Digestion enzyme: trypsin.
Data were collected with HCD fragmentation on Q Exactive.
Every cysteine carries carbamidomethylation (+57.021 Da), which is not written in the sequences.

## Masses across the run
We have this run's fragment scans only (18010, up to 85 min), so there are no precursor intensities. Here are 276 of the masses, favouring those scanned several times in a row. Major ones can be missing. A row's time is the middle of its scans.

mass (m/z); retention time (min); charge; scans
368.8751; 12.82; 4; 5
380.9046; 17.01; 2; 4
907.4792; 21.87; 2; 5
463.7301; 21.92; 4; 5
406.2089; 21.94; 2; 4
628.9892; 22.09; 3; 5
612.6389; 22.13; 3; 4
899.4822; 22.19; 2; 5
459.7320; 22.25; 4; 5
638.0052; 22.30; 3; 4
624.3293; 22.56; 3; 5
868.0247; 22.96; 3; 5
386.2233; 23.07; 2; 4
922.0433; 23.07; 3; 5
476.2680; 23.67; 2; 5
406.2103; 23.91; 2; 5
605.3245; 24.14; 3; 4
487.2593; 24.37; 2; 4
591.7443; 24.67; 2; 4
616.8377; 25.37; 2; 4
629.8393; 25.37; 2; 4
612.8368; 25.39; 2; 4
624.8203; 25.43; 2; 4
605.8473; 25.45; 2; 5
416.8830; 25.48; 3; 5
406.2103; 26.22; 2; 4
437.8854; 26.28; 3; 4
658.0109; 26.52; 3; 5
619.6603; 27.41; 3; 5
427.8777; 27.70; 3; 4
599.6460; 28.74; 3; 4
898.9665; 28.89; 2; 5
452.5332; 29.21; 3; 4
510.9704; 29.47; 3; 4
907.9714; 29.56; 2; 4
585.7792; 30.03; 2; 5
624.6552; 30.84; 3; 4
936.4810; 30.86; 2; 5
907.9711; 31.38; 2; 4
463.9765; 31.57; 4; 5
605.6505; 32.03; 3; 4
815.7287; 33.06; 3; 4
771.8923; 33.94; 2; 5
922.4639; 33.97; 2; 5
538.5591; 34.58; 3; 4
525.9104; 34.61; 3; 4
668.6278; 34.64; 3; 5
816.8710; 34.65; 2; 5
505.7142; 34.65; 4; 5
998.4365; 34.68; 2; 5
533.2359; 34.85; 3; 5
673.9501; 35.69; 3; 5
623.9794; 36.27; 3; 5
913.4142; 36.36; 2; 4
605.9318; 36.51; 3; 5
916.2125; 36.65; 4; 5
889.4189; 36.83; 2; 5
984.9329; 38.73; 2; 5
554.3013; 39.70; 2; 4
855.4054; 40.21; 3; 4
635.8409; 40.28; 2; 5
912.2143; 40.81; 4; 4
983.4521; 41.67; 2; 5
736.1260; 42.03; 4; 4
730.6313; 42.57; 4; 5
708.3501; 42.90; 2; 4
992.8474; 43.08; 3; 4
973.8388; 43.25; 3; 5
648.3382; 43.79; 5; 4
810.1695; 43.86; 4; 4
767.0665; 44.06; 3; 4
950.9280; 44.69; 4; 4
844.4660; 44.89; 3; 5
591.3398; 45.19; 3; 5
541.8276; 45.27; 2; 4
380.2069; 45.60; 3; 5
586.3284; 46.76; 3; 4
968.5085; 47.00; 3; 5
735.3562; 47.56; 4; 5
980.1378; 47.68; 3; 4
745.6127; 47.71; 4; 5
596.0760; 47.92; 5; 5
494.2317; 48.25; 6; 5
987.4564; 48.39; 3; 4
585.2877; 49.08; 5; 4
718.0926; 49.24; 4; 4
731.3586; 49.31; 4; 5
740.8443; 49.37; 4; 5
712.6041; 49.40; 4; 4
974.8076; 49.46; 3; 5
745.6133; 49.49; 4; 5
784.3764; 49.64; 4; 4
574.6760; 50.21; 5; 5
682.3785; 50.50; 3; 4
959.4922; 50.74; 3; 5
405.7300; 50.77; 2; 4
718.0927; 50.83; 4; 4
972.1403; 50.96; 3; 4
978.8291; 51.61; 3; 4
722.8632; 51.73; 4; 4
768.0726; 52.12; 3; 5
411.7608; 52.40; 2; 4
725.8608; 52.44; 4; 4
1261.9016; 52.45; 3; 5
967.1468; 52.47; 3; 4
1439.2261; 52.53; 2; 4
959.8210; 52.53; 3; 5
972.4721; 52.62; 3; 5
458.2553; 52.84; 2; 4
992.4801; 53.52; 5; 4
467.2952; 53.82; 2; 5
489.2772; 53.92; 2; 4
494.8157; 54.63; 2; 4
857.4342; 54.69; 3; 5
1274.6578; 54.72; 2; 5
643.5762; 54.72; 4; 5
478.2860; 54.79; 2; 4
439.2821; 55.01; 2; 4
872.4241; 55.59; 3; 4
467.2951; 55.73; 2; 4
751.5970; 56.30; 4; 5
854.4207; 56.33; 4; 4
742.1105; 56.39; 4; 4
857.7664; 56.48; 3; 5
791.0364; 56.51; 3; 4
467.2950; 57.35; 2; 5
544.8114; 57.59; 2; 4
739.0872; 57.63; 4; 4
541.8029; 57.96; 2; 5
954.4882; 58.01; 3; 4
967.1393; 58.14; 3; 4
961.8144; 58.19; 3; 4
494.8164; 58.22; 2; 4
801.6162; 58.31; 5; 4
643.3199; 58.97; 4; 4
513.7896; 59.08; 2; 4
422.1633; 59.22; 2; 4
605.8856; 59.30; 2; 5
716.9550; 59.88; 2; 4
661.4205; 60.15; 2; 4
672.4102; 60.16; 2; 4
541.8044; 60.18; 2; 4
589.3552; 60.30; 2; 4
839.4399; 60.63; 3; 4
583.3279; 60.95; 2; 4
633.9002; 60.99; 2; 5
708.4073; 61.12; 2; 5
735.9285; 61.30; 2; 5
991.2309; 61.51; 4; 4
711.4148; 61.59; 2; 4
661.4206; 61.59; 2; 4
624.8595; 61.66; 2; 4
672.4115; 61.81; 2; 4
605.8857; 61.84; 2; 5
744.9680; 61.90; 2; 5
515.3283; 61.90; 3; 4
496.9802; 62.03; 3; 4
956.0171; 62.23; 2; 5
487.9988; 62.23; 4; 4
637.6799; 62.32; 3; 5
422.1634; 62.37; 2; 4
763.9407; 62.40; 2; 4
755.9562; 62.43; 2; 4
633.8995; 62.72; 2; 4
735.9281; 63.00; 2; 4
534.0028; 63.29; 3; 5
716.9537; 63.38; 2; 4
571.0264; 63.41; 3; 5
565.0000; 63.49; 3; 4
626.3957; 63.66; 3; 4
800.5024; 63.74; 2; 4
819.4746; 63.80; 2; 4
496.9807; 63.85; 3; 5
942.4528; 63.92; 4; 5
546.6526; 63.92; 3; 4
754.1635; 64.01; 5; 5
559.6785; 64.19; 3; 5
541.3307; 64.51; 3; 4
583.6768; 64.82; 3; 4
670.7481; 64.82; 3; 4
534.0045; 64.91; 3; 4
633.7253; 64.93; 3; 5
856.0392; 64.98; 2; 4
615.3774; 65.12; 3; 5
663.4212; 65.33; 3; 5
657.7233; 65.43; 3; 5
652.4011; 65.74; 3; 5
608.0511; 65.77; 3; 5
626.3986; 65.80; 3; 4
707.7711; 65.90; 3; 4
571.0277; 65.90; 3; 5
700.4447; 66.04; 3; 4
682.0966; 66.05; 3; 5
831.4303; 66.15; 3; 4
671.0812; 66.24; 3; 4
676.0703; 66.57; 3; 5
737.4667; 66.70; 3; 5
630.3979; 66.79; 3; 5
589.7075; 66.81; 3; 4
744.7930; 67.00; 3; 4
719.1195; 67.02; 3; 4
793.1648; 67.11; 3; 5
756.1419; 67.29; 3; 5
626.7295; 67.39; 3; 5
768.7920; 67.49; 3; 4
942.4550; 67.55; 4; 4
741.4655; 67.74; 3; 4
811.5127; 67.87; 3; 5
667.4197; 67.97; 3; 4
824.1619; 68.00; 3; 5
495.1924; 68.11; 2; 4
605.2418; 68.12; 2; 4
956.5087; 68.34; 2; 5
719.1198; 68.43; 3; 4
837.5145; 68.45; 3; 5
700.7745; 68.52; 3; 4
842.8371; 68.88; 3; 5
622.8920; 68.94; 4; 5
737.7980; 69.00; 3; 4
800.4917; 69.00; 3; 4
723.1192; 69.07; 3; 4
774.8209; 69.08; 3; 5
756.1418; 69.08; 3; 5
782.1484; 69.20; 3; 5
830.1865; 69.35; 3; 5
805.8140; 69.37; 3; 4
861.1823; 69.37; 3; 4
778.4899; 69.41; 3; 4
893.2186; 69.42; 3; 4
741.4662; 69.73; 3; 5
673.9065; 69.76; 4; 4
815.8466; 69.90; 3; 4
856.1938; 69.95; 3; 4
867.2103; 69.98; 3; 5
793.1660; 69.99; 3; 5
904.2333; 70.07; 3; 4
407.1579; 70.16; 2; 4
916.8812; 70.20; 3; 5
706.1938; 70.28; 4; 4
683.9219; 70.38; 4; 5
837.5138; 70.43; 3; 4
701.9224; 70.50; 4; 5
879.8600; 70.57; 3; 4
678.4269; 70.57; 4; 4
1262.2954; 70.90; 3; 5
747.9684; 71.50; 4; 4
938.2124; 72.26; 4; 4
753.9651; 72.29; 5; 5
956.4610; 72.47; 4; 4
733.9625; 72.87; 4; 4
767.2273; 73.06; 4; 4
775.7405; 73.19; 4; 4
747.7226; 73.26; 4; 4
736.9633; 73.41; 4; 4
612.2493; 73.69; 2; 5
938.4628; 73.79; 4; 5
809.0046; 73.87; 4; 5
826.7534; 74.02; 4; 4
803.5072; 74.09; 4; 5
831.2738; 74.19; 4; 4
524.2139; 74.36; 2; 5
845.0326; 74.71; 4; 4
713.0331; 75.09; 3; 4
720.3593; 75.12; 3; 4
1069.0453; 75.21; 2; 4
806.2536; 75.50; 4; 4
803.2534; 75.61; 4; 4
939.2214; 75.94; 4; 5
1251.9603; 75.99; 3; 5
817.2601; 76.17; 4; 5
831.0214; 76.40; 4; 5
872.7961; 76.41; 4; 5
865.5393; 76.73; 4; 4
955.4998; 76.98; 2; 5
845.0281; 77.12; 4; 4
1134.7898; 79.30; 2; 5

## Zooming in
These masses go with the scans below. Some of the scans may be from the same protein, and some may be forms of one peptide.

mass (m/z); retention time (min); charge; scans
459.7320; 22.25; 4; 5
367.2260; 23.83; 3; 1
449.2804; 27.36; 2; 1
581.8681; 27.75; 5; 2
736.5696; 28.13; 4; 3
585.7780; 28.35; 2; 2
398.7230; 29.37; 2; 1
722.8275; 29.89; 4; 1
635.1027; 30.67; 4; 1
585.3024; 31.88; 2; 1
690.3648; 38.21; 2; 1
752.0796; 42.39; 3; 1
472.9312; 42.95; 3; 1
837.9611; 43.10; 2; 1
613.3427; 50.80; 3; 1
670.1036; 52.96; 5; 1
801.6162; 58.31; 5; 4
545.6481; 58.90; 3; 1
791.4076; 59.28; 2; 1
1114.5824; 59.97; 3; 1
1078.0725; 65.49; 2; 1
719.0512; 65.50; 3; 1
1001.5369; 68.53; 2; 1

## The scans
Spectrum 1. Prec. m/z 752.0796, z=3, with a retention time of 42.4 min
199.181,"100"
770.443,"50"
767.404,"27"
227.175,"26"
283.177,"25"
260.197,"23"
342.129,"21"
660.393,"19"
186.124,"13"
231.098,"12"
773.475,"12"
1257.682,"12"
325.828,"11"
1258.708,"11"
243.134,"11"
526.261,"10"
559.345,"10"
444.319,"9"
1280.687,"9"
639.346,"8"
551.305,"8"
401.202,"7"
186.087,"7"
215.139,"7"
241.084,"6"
Peak annotations: 186.124 int GK | 199.181 a2 | 215.139 int IT | 227.175 b2 | 231.098 int ET | 243.134 int IE | 260.197 y2 | 283.177 int PGK | 401.202 int ITDA | 444.319 y4 | 526.261 int PGKGGE | 559.345 y5 | 660.393 y6 | 770.443 y15^2+ | 773.475 y7
Likeliest peptide: LIEETEPGKGGEIQITDALLK
Assignment confidence: highly likely, 90%

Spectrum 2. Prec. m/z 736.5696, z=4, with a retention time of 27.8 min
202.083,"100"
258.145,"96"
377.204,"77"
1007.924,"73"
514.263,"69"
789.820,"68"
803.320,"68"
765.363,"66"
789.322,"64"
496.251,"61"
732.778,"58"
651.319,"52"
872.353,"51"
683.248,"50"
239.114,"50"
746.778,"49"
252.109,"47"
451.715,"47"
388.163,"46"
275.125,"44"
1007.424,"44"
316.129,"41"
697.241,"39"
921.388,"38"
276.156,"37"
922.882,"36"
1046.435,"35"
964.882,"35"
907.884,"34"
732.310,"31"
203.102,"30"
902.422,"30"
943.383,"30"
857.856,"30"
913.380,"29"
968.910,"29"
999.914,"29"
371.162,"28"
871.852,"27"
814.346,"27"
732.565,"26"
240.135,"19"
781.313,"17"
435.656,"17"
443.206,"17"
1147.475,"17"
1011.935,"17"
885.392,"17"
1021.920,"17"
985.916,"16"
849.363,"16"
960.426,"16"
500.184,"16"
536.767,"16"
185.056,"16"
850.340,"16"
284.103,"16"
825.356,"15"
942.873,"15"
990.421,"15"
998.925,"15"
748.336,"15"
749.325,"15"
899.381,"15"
Peak annotations: 185.056 b2-NH3 | 202.083 b2 | 239.114 int HT | 252.109 int HN | 258.145 y2-H2O | 275.125 int HH | 276.156 y2 | 316.129 int WE | 377.204 y3 | 388.163 b3 | 443.206 y7-NH3^2+ | 451.715 y7^2+ | 496.251 y4-H2O | 500.184 b4-NH3 | 514.263 y4 | 536.767 y9^2+ | 651.319 y5 | 732.310 prec-NH3^4+ | 732.565 prec-NH3^4+ 13C | 748.336 y6-NH3 | 765.363 y6 | 885.392 y7-NH3 | 902.422 y7 | 964.882 b17^2+ | 1007.424 b9
Likeliest peptide: SNWEAGNTFTCSVLHEGLHNHHTEK with a calcium ion in place of two protons (+37.947 Da); the site is not settled
Assignment confidence: about even, 40%
Not ruled out: anything else - about even, 60%

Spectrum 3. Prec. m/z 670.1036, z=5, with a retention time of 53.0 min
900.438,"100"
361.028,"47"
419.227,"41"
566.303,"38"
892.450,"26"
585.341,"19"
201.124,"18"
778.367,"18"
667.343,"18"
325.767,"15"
Peak annotations: 201.124 b2 | 419.227 y5 | 667.343 y7
Likeliest peptide: ISSLEDEDM[Oxidation]ATYFCLQHSYLPYTFGGGTK
Assignment confidence: about even, 55%
Not ruled out: anything else - about even, 45%

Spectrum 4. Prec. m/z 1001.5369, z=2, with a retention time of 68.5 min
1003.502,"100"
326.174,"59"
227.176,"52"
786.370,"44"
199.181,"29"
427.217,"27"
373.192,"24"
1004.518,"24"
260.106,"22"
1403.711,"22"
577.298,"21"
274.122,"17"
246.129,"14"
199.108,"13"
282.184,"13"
Peak annotations: 199.108 int PT | 199.181 a2 | 227.176 b2 | 246.129 int CI-CO | 260.106 int VC | 274.122 int CI | 373.192 int IVC | 427.217 int PTLD | 577.298 y5 | 1003.502 y9 | 1403.711 y13
Likeliest peptide: LIVCITEGIPTLDMLDAK
Assignment confidence: about even, 60%
Not ruled out: anything else - about even, 40%

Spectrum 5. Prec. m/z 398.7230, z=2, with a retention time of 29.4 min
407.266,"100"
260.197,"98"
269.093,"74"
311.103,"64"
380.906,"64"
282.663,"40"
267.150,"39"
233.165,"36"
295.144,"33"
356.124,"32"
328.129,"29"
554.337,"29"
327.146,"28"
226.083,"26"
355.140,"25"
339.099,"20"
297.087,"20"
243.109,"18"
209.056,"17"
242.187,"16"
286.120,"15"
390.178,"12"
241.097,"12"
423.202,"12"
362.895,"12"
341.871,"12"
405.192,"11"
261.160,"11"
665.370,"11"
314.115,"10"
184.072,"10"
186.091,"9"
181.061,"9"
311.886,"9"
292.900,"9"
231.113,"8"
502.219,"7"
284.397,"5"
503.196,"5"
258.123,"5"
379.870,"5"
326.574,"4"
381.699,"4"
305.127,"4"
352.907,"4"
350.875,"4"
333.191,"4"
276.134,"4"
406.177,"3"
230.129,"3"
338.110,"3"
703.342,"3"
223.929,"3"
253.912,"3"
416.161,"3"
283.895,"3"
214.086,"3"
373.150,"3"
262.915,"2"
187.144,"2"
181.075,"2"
Peak annotations: nothing assigned
Likeliest peptide: no peptide assigned

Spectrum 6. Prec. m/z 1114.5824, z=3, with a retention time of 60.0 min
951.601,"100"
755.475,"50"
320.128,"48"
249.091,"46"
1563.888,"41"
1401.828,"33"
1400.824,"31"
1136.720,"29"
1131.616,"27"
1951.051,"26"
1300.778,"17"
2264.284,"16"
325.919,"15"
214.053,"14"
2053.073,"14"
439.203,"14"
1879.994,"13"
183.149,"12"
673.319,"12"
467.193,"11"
Peak annotations: 249.091 b2 | 320.128 b3 | 439.203 a4 | 467.193 b4 | 755.475 y7 | 951.601 y9 | 1131.616 y21^2+ | 1136.720 y11 | 1400.824 y13 | 1401.828 y13 13C | 1563.888 y14 | 1879.994 y17 | 1951.051 y18
Likeliest peptide: TM[Oxidation]AFLEEELPITACGVYTYGKPVPGLVTLR
Assignment confidence: highly likely, 90%

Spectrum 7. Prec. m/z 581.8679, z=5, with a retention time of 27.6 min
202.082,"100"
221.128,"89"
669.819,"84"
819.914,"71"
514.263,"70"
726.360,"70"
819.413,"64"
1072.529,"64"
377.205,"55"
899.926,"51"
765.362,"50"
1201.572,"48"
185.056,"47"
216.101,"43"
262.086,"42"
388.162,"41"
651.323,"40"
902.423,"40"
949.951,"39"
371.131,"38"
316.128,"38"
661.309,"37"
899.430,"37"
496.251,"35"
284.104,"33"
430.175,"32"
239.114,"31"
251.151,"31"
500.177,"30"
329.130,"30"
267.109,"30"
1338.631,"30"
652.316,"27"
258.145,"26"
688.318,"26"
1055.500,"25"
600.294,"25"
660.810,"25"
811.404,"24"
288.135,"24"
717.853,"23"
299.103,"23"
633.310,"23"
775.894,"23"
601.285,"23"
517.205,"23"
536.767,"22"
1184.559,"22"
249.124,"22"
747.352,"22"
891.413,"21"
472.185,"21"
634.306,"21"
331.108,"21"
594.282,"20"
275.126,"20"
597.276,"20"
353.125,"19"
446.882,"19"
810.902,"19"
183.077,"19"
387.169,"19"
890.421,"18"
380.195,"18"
Peak annotations: 185.056 b2-NH3 | 202.082 b2 | 239.114 int HT | 249.124 y4-NH3^2+ | 251.151 int LH | 258.145 y2-H2O | 262.086 int TC | 267.109 int HE | 275.126 int HH | 288.135 int WE-CO | 316.128 int WE | 371.131 b3-NH3 | 377.205 y3 | 380.195 int LHE | 387.169 int WEA | 388.162 b3 | 430.175 int NWE | 446.882 y11^3+ | 496.251 y4-H2O | 500.177 b4-NH3 | 514.263 y4 | 517.205 b4 | 536.767 y9^2+ | 601.285 y10^2+ | 633.310 y5-H2O | 651.323 y5 | 660.810 y11-H2O^2+ | 661.309 y11-NH3^2+ | 669.819 y11^2+ | 717.853 y12-NH3^2+ | 726.360 y12^2+ | 747.352 y6-H2O | 765.362 y6 | 775.894 y13^2+ | 810.902 y14-NH3^2+ | 811.404 y14-NH3^2+ 13C | 819.413 y14^2+ | 819.914 y14^2+ 13C | 890.421 y15-H2O^2+ | 899.430 y15^2+ | 899.926 y15^2+ 13C | 902.423 y7 | 949.951 y16^2+ | 1055.500 y9-NH3 | 1072.529 y9 | 1201.572 y10 | 1338.631 y11
Likeliest peptide: SNWEAGNTFTCSVLHEGLHNHHTEK
Assignment confidence: almost certain, 99%

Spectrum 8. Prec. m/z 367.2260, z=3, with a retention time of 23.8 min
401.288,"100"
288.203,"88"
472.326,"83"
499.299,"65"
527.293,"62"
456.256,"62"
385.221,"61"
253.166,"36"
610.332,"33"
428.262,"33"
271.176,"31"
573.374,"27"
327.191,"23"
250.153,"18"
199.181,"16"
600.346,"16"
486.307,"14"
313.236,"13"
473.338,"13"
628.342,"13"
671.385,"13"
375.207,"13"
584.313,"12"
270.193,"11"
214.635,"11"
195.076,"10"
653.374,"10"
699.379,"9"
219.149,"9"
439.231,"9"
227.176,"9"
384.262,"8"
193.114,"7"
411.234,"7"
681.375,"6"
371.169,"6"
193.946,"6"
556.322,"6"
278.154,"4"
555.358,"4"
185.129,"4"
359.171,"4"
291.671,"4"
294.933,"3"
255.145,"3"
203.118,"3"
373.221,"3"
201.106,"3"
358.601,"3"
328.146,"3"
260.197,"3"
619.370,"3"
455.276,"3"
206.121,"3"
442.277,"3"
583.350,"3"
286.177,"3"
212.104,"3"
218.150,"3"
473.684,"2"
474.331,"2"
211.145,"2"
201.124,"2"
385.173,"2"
Peak annotations: 185.129 int AL | 199.181 int LL-CO | 206.121 b4-NH3^2+ | 214.635 b4^2+ | 227.176 int LL | 250.153 b5^2+ | 253.166 b2-NH3 | 270.193 b2 | 271.176 y2-NH3 | 288.203 y2 | 384.262 y3-NH3 | 401.288 y3 | 411.234 b4-NH3 | 428.262 b4 | 472.326 y4 | 499.299 b5 | 600.346 a6 | 610.332 b6-H2O | 628.342 b6 | 671.385 a7 | 681.375 b7-H2O | 699.379 b7
Likeliest peptide: RLTGAEALLR
Assignment confidence: almost certain, 99%

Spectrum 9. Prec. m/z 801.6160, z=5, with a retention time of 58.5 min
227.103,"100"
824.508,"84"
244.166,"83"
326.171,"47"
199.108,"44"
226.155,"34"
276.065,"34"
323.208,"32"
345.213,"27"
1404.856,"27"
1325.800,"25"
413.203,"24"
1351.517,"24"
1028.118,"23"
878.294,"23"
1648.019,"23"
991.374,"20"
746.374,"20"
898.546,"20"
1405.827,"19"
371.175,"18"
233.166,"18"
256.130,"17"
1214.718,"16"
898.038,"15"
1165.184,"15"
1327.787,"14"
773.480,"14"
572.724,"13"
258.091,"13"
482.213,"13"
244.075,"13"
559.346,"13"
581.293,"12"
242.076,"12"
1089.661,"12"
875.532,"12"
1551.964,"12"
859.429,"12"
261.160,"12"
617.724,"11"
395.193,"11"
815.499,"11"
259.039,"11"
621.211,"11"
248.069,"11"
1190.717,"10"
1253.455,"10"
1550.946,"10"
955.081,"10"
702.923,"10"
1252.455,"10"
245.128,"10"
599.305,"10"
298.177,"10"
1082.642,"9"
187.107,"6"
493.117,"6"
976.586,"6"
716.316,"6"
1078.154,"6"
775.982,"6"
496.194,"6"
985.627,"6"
Peak annotations: 187.107 int VS | 199.108 int TP | 226.155 y2-H2O | 227.103 int PE | 233.166 int FI-CO | 244.166 y2 | 245.128 int FP | 248.069 a2 | 258.091 int PC | 261.160 int FI | 276.065 b2 | 298.177 int TVP | 323.208 int PPK | 326.171 int VPE | 345.213 y3 | 371.175 int PCI | 413.203 int PEVS | 493.117 b4 | 496.194 b8^2+ | 559.346 y5 | 599.305 int PEVSSV | 617.724 b10-H2O^2+ | 621.211 b5 | 773.480 y7 | 775.982 y14^2+ | 815.499 y15-H2O^2+ | 824.508 y15^2+ | 878.294 b7 | 898.038 y16^2+ | 898.546 y16^2+ 13C | 985.627 y9 | 991.374 b8 | 1028.118 y18^2+ | 1082.642 y10-H2O | 1252.455 b10 | 1253.455 b10 13C | 1325.800 y12 | 1351.517 b11 | 1550.946 y14 | 1648.019 y15
Likeliest peptide: DCGCKPCICTVPEVSSVFIFPPKPKDVLTITLTPK
Assignment confidence: almost certain, 99%

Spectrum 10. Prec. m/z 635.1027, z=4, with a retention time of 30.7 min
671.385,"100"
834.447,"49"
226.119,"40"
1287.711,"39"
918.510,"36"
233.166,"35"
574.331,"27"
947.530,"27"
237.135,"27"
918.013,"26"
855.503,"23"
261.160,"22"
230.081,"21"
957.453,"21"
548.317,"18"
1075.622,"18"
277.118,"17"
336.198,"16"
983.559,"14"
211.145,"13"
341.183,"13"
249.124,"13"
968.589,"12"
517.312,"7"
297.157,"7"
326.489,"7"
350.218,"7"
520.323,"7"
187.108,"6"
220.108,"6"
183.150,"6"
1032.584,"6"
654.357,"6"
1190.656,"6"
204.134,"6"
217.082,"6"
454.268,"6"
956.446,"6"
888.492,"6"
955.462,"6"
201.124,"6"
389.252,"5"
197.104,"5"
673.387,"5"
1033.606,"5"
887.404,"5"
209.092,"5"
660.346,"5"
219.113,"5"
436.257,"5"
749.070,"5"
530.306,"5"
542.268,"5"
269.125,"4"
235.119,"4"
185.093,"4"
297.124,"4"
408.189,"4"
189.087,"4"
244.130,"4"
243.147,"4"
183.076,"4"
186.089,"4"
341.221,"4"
Peak annotations: 183.150 int PL-CO | 186.089 int AN | 201.124 int LS | 211.145 int PL | 233.166 a2 | 235.119 int HP | 243.147 b2-H2O | 244.130 int DK | 249.124 int FE-CO | 261.160 b2 | 277.118 int FE | 336.198 y6^2+ | 341.183 int PDK | 389.252 y3 | 454.268 int PDKI | 517.312 y4 | 548.317 b10-H2O^2+ | 574.331 y5 | 654.357 y6-NH3 | 671.385 y6 | 834.447 y7 | 918.013 y16^2+ | 918.510 y16^2+ 13C | 947.530 y8 | 1075.622 y9 | 1190.656 y10 | 1287.711 y11
Likeliest peptide: IFEANKPLLSHPDKIYPGQTLR
Assignment confidence: almost certain, 99%

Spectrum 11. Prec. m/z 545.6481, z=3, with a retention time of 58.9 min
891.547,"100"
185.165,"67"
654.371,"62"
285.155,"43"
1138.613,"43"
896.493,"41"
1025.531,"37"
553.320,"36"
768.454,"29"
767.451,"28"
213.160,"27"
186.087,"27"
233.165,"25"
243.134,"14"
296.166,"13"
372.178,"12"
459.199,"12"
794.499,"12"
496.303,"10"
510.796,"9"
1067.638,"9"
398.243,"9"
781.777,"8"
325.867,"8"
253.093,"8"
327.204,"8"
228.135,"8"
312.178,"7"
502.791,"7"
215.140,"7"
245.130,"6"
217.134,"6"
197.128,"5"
Peak annotations: 185.165 a2 | 186.087 int NA | 197.128 int IT-H2O | 213.160 b2 | 215.140 int IT | 228.135 int LN | 243.134 int LE | 285.155 int NAV | 312.178 y2 | 327.204 b3 | 372.178 int LEE | 398.243 b4 | 496.303 y4 | 553.320 y5 | 654.371 y6 | 767.451 y7 | 896.493 y8 | 1025.531 y9 | 1138.613 y10
Likeliest peptide: VLNAVLEEITGALHR
Assignment confidence: almost certain, 99%

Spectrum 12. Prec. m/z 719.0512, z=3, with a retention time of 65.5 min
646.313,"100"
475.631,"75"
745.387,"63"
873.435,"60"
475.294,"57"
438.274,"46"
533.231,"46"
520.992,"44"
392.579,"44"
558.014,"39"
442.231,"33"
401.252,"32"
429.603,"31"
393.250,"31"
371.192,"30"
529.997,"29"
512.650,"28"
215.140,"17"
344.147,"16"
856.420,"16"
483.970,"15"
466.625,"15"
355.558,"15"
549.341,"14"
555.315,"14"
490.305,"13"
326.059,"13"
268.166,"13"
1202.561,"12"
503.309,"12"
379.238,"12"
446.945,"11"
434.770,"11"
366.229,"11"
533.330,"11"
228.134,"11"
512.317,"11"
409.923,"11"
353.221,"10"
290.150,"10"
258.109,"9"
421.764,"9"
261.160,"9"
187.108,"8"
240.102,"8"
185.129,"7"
Peak annotations: 215.140 a2 | 290.150 y2 | 344.147 int LDD | 371.192 b3 | 442.231 b4 | 533.231 y4 | 555.315 b5 | 646.313 y5 | 745.387 y6 | 856.420 y7-NH3 | 873.435 y7 | 1202.561 y10
Likeliest peptide: LEQAILTALDDVQVLNEDR
Assignment confidence: almost certain, 99%

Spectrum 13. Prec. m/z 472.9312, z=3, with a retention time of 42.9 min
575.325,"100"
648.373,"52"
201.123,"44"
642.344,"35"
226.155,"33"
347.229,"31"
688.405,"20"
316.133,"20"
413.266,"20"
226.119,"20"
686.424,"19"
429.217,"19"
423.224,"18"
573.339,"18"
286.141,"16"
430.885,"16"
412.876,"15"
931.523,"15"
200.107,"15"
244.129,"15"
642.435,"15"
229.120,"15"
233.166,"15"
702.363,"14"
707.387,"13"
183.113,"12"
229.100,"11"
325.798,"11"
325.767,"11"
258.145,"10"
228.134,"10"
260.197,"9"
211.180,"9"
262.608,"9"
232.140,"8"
Peak annotations: 183.113 b2-H2O | 201.123 b2 | 258.145 b3 | 260.197 y2 | 286.141 int LGD | 316.133 int PMS | 347.229 y3 | 429.217 int LPMS | 575.325 y5 | 688.405 y6 | 931.523 y8
Likeliest peptide: SLGDLDKLPMSLK
Assignment confidence: almost certain, 99%

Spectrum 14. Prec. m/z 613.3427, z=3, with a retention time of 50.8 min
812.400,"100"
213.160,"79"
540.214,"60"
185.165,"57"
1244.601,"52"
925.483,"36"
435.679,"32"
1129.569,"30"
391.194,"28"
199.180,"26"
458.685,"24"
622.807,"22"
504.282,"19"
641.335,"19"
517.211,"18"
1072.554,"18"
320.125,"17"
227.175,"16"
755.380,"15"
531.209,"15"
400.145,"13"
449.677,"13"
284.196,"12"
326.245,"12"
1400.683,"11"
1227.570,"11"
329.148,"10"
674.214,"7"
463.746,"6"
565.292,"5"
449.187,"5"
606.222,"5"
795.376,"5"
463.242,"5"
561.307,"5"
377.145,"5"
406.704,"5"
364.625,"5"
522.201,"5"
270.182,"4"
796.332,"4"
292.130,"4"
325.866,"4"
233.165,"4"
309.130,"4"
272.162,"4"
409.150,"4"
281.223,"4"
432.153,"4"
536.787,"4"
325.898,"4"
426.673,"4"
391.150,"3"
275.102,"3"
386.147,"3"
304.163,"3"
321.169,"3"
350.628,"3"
Peak annotations: 185.165 a2 | 199.180 int LI-CO | 213.160 b2 | 227.175 int LI | 270.182 int LGV | 284.196 int ILG | 304.163 y2 | 309.130 int GNH | 321.169 y5^2+ | 326.245 b3 | 391.194 y3 | 406.704 y7^2+ | 463.242 y8^2+ | 504.282 y4 | 536.787 y9^2+ | 565.292 y10^2+ | 641.335 y5 | 755.380 y6 | 795.376 y7-NH3 | 812.400 y7 | 925.483 y8 | 1072.554 y9 | 1129.569 y10
Likeliest peptide: VLILGVNGFIGNHLSER
Assignment confidence: highly likely, 90%

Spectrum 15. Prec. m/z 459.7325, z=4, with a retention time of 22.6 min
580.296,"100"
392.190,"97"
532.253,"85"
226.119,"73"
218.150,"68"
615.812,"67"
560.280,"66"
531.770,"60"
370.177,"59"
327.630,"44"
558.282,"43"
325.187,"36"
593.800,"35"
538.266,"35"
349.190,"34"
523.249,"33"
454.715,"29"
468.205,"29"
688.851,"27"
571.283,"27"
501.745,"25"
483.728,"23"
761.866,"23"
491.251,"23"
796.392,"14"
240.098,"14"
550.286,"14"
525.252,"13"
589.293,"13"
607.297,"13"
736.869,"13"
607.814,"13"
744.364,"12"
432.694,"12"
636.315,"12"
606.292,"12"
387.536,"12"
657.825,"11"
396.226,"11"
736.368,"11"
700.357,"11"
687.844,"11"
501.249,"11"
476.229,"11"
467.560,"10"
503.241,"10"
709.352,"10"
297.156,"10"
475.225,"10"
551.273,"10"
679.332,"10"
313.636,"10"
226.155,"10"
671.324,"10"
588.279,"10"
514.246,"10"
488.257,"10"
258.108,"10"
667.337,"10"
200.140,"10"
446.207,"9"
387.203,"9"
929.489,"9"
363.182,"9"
Peak annotations: nothing assigned
Likeliest peptide: unassigned

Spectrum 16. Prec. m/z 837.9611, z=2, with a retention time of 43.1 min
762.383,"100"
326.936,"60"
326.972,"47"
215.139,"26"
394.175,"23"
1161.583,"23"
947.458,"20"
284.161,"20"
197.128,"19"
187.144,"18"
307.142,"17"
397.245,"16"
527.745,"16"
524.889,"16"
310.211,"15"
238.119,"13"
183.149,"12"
Peak annotations: 187.144 a2 | 197.128 b2-H2O | 215.139 b2 | 307.142 y2 | 310.211 b3-H2O | 394.175 y3 | 397.245 b4-H2O | 762.383 y7 | 947.458 y9 | 1161.583 y11
Likeliest peptide: LTLSVTIGQPASISCK
Assignment confidence: highly likely, 90%

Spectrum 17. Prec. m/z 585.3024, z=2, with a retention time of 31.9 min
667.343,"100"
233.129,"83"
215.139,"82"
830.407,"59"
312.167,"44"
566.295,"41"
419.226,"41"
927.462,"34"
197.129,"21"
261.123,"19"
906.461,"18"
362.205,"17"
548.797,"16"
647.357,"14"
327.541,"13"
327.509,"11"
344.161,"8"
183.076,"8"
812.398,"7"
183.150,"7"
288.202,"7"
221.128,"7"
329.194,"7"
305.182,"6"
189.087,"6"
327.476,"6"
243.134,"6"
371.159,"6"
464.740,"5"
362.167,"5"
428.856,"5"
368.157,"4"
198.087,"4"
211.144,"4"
Peak annotations: 183.150 int LP-CO | 211.144 int LP | 215.139 a2 | 233.129 int PY-CO | 243.134 b2 | 261.123 int PY | 305.182 y3 | 362.205 y4 | 419.226 y5 | 566.295 y6 | 667.343 y7 | 812.398 y8-H2O | 830.407 y8 | 927.462 y9
Likeliest peptide: ELPYTFGGGTK
Assignment confidence: highly likely, 90%

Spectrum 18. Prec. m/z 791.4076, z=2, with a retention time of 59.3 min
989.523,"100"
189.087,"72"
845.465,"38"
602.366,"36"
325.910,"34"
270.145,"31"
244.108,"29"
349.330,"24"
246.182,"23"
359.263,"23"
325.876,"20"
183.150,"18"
Peak annotations: 189.087 b2 | 244.108 int GW | 246.182 y2 | 270.145 b3-H2O | 359.263 y3 | 602.366 y5 | 845.465 y7 | 989.523 y9
Likeliest peptide: TSVGTFGSGWGWLVK
Assignment confidence: highly likely, 90%

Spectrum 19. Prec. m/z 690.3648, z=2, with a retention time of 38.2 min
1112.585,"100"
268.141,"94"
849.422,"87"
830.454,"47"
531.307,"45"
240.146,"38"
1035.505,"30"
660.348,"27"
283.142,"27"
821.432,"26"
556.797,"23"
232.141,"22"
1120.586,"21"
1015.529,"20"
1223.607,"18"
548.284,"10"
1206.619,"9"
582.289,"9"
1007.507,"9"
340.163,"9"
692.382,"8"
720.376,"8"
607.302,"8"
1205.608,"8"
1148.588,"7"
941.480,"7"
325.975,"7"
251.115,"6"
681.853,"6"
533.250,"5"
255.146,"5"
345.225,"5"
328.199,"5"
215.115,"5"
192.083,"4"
Peak annotations: 215.115 y2-NH3 | 232.141 y2 | 240.146 a2 | 251.115 b2-NH3 | 268.141 b2 | 283.142 int PGQ | 328.199 y3-NH3 | 340.163 int PGQG | 345.225 y3 | 531.307 y4 | 533.250 b5-NH3 | 548.284 y10-NH3^2+ | 556.797 y10^2+ | 582.289 int PGQGLE | 660.348 y5 | 681.853 prec-NH3^2+ | 692.382 a7 | 720.376 b7 | 821.432 a8 | 830.454 y7 | 849.422 b8 | 941.480 y8-NH3 | 1007.507 a9 | 1015.529 y9 | 1035.505 b9 | 1112.585 y10 | 1120.586 a10 | 1148.588 b10 | 1205.608 b11 | 1206.619 b11 13C
Likeliest peptide: [Gln->pyro-Glu]-QRPGQGLEWIGR
Assignment confidence: almost certain, 99%

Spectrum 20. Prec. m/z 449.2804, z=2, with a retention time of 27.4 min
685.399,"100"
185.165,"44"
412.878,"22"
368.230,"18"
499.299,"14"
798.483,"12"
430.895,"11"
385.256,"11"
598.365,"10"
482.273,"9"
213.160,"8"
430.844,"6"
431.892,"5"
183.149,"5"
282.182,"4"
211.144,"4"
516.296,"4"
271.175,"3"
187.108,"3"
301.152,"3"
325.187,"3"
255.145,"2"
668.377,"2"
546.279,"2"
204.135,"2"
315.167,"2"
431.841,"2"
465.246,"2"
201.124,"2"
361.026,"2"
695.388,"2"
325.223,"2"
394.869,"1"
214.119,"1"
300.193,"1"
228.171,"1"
Peak annotations: 183.149 int PL-CO | 185.165 a2 | 187.108 int SV | 201.124 int IS | 211.144 int PL | 213.160 b2 | 214.119 int VN | 271.175 y2-NH3 | 282.182 b3-H2O | 300.193 b3 | 301.152 int SVN | 325.187 int NPL | 368.230 y3-NH3 | 385.256 y3 | 482.273 y4-NH3 | 499.299 y4 | 598.365 y5 | 668.377 y6-NH3 | 685.399 y6 | 798.483 y7
Likeliest peptide: VISVNPLR
Assignment confidence: almost certain, 99%

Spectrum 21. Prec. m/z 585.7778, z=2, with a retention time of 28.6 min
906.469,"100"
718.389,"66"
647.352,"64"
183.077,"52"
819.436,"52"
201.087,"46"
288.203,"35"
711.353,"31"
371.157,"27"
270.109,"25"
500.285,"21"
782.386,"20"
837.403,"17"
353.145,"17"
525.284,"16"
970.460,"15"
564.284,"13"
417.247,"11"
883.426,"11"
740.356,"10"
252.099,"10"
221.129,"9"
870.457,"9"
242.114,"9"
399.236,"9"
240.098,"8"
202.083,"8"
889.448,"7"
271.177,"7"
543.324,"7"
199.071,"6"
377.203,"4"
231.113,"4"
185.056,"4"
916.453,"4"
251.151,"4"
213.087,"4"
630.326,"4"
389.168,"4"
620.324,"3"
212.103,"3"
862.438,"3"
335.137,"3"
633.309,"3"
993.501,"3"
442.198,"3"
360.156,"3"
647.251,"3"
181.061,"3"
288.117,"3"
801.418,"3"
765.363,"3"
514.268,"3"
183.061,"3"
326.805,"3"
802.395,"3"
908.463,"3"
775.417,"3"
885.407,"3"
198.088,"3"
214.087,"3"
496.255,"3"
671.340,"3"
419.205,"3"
Peak annotations: 183.077 b2-H2O | 201.087 b2 | 270.109 b3-H2O | 271.177 y2-NH3 | 288.117 b3 | 288.203 y2 | 371.157 b4-H2O | 389.168 b4 | 399.236 y3-H2O | 417.247 y3 | 442.198 b5-H2O | 711.353 y5 | 765.363 y6-NH3 | 782.386 y6 | 883.426 y7 | 970.460 y8
Likeliest peptide: [Delta:H(2)C(2)]-SSSTAYMELR
Assignment confidence: highly likely, 90%

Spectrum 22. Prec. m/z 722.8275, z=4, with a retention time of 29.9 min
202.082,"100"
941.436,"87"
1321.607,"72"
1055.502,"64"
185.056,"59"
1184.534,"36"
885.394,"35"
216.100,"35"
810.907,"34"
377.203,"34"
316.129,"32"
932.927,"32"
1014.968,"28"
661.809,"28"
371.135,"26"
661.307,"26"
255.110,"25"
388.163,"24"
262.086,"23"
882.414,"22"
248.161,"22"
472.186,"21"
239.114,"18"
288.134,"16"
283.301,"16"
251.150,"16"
Peak annotations: 185.056 b2-NH3 | 202.082 b2 | 239.114 int HT | 251.150 int LH | 262.086 int TC | 288.134 int WE-CO | 316.129 int WE | 371.135 b3-NH3 | 377.203 y3 | 388.163 b3 | 661.307 y11^2+ | 661.809 y11^2+ 13C | 810.907 y14^2+ | 882.414 y15-NH3^2+ | 885.394 y7 | 932.927 y16-NH3^2+ | 941.436 y16^2+ | 1014.968 y17^2+ | 1055.502 y9 | 1184.534 y10 | 1321.607 y11
Likeliest peptide: SNWEAGNTFTCSVLHEGLHN[Ammonia-loss]HHTEK
Assignment confidence: less likely, 35%
Not ruled out: anything else - more likely than not, 65%

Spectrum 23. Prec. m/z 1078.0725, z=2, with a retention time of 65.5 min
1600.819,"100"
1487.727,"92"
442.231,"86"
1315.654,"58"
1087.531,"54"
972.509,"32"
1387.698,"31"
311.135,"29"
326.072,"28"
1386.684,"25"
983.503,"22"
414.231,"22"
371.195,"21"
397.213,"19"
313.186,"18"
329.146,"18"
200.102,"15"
Peak annotations: 200.102 int QA | 311.135 int EQA-H2O | 313.186 int QAI | 329.146 int EQA | 371.195 b3 | 414.231 a4 | 442.231 b4 | 972.509 y8 | 1087.531 y9 | 1315.654 y11 | 1386.684 y12 | 1387.698 y12 13C | 1487.727 y13 | 1600.819 y14
Likeliest peptide: LEQAILTALDDVQVLNEDR
Assignment confidence: highly likely, 90%

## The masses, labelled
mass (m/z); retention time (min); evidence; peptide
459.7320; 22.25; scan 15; unknown
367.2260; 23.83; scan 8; RLTGAEALLR
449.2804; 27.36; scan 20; VISVNPLR
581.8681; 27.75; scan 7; SNWEAGNTFTCSVLHEGLHNHHTEK
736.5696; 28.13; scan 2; SNWEAGNTFTCSVLHEGLHNHHTEK + a calcium ion in place of two protons (+37.947 Da) (site open) (only a guess)
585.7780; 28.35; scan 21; [Delta:H(2)C(2)]-SSSTAYMELR
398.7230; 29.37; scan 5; unknown
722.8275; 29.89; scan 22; SNWEAGNTFTCSVLHEGLHN[Ammonia-loss]HHTEK (only a guess)
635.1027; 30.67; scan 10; IFEANKPLLSHPDKIYPGQTLR
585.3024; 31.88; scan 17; ELPYTFGGGTK
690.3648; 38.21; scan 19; [Gln->pyro-Glu]-QRPGQGLEWIGR
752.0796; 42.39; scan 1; LIEETEPGKGGEIQITDALLK
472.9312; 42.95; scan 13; SLGDLDKLPMSLK
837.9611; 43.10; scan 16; LTLSVTIGQPASISCK
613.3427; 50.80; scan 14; VLILGVNGFIGNHLSER
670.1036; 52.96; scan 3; ISSLEDEDM[Oxidation]ATYFCLQHSYLPYTFGGGTK (uncertain)
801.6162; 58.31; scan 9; DCGCKPCICTVPEVSSVFIFPPKPKDVLTITLTPK
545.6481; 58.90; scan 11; VLNAVLEEITGALHR
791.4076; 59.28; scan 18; TSVGTFGSGWGWLVK
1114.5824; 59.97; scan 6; TM[Oxidation]AFLEEELPITACGVYTYGKPVPGLVTLR
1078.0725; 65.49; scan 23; LEQAILTALDDVQVLNEDR
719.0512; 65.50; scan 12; LEQAILTALDDVQVLNEDR
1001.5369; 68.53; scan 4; LIVCITEGIPTLDMLDAK (uncertain)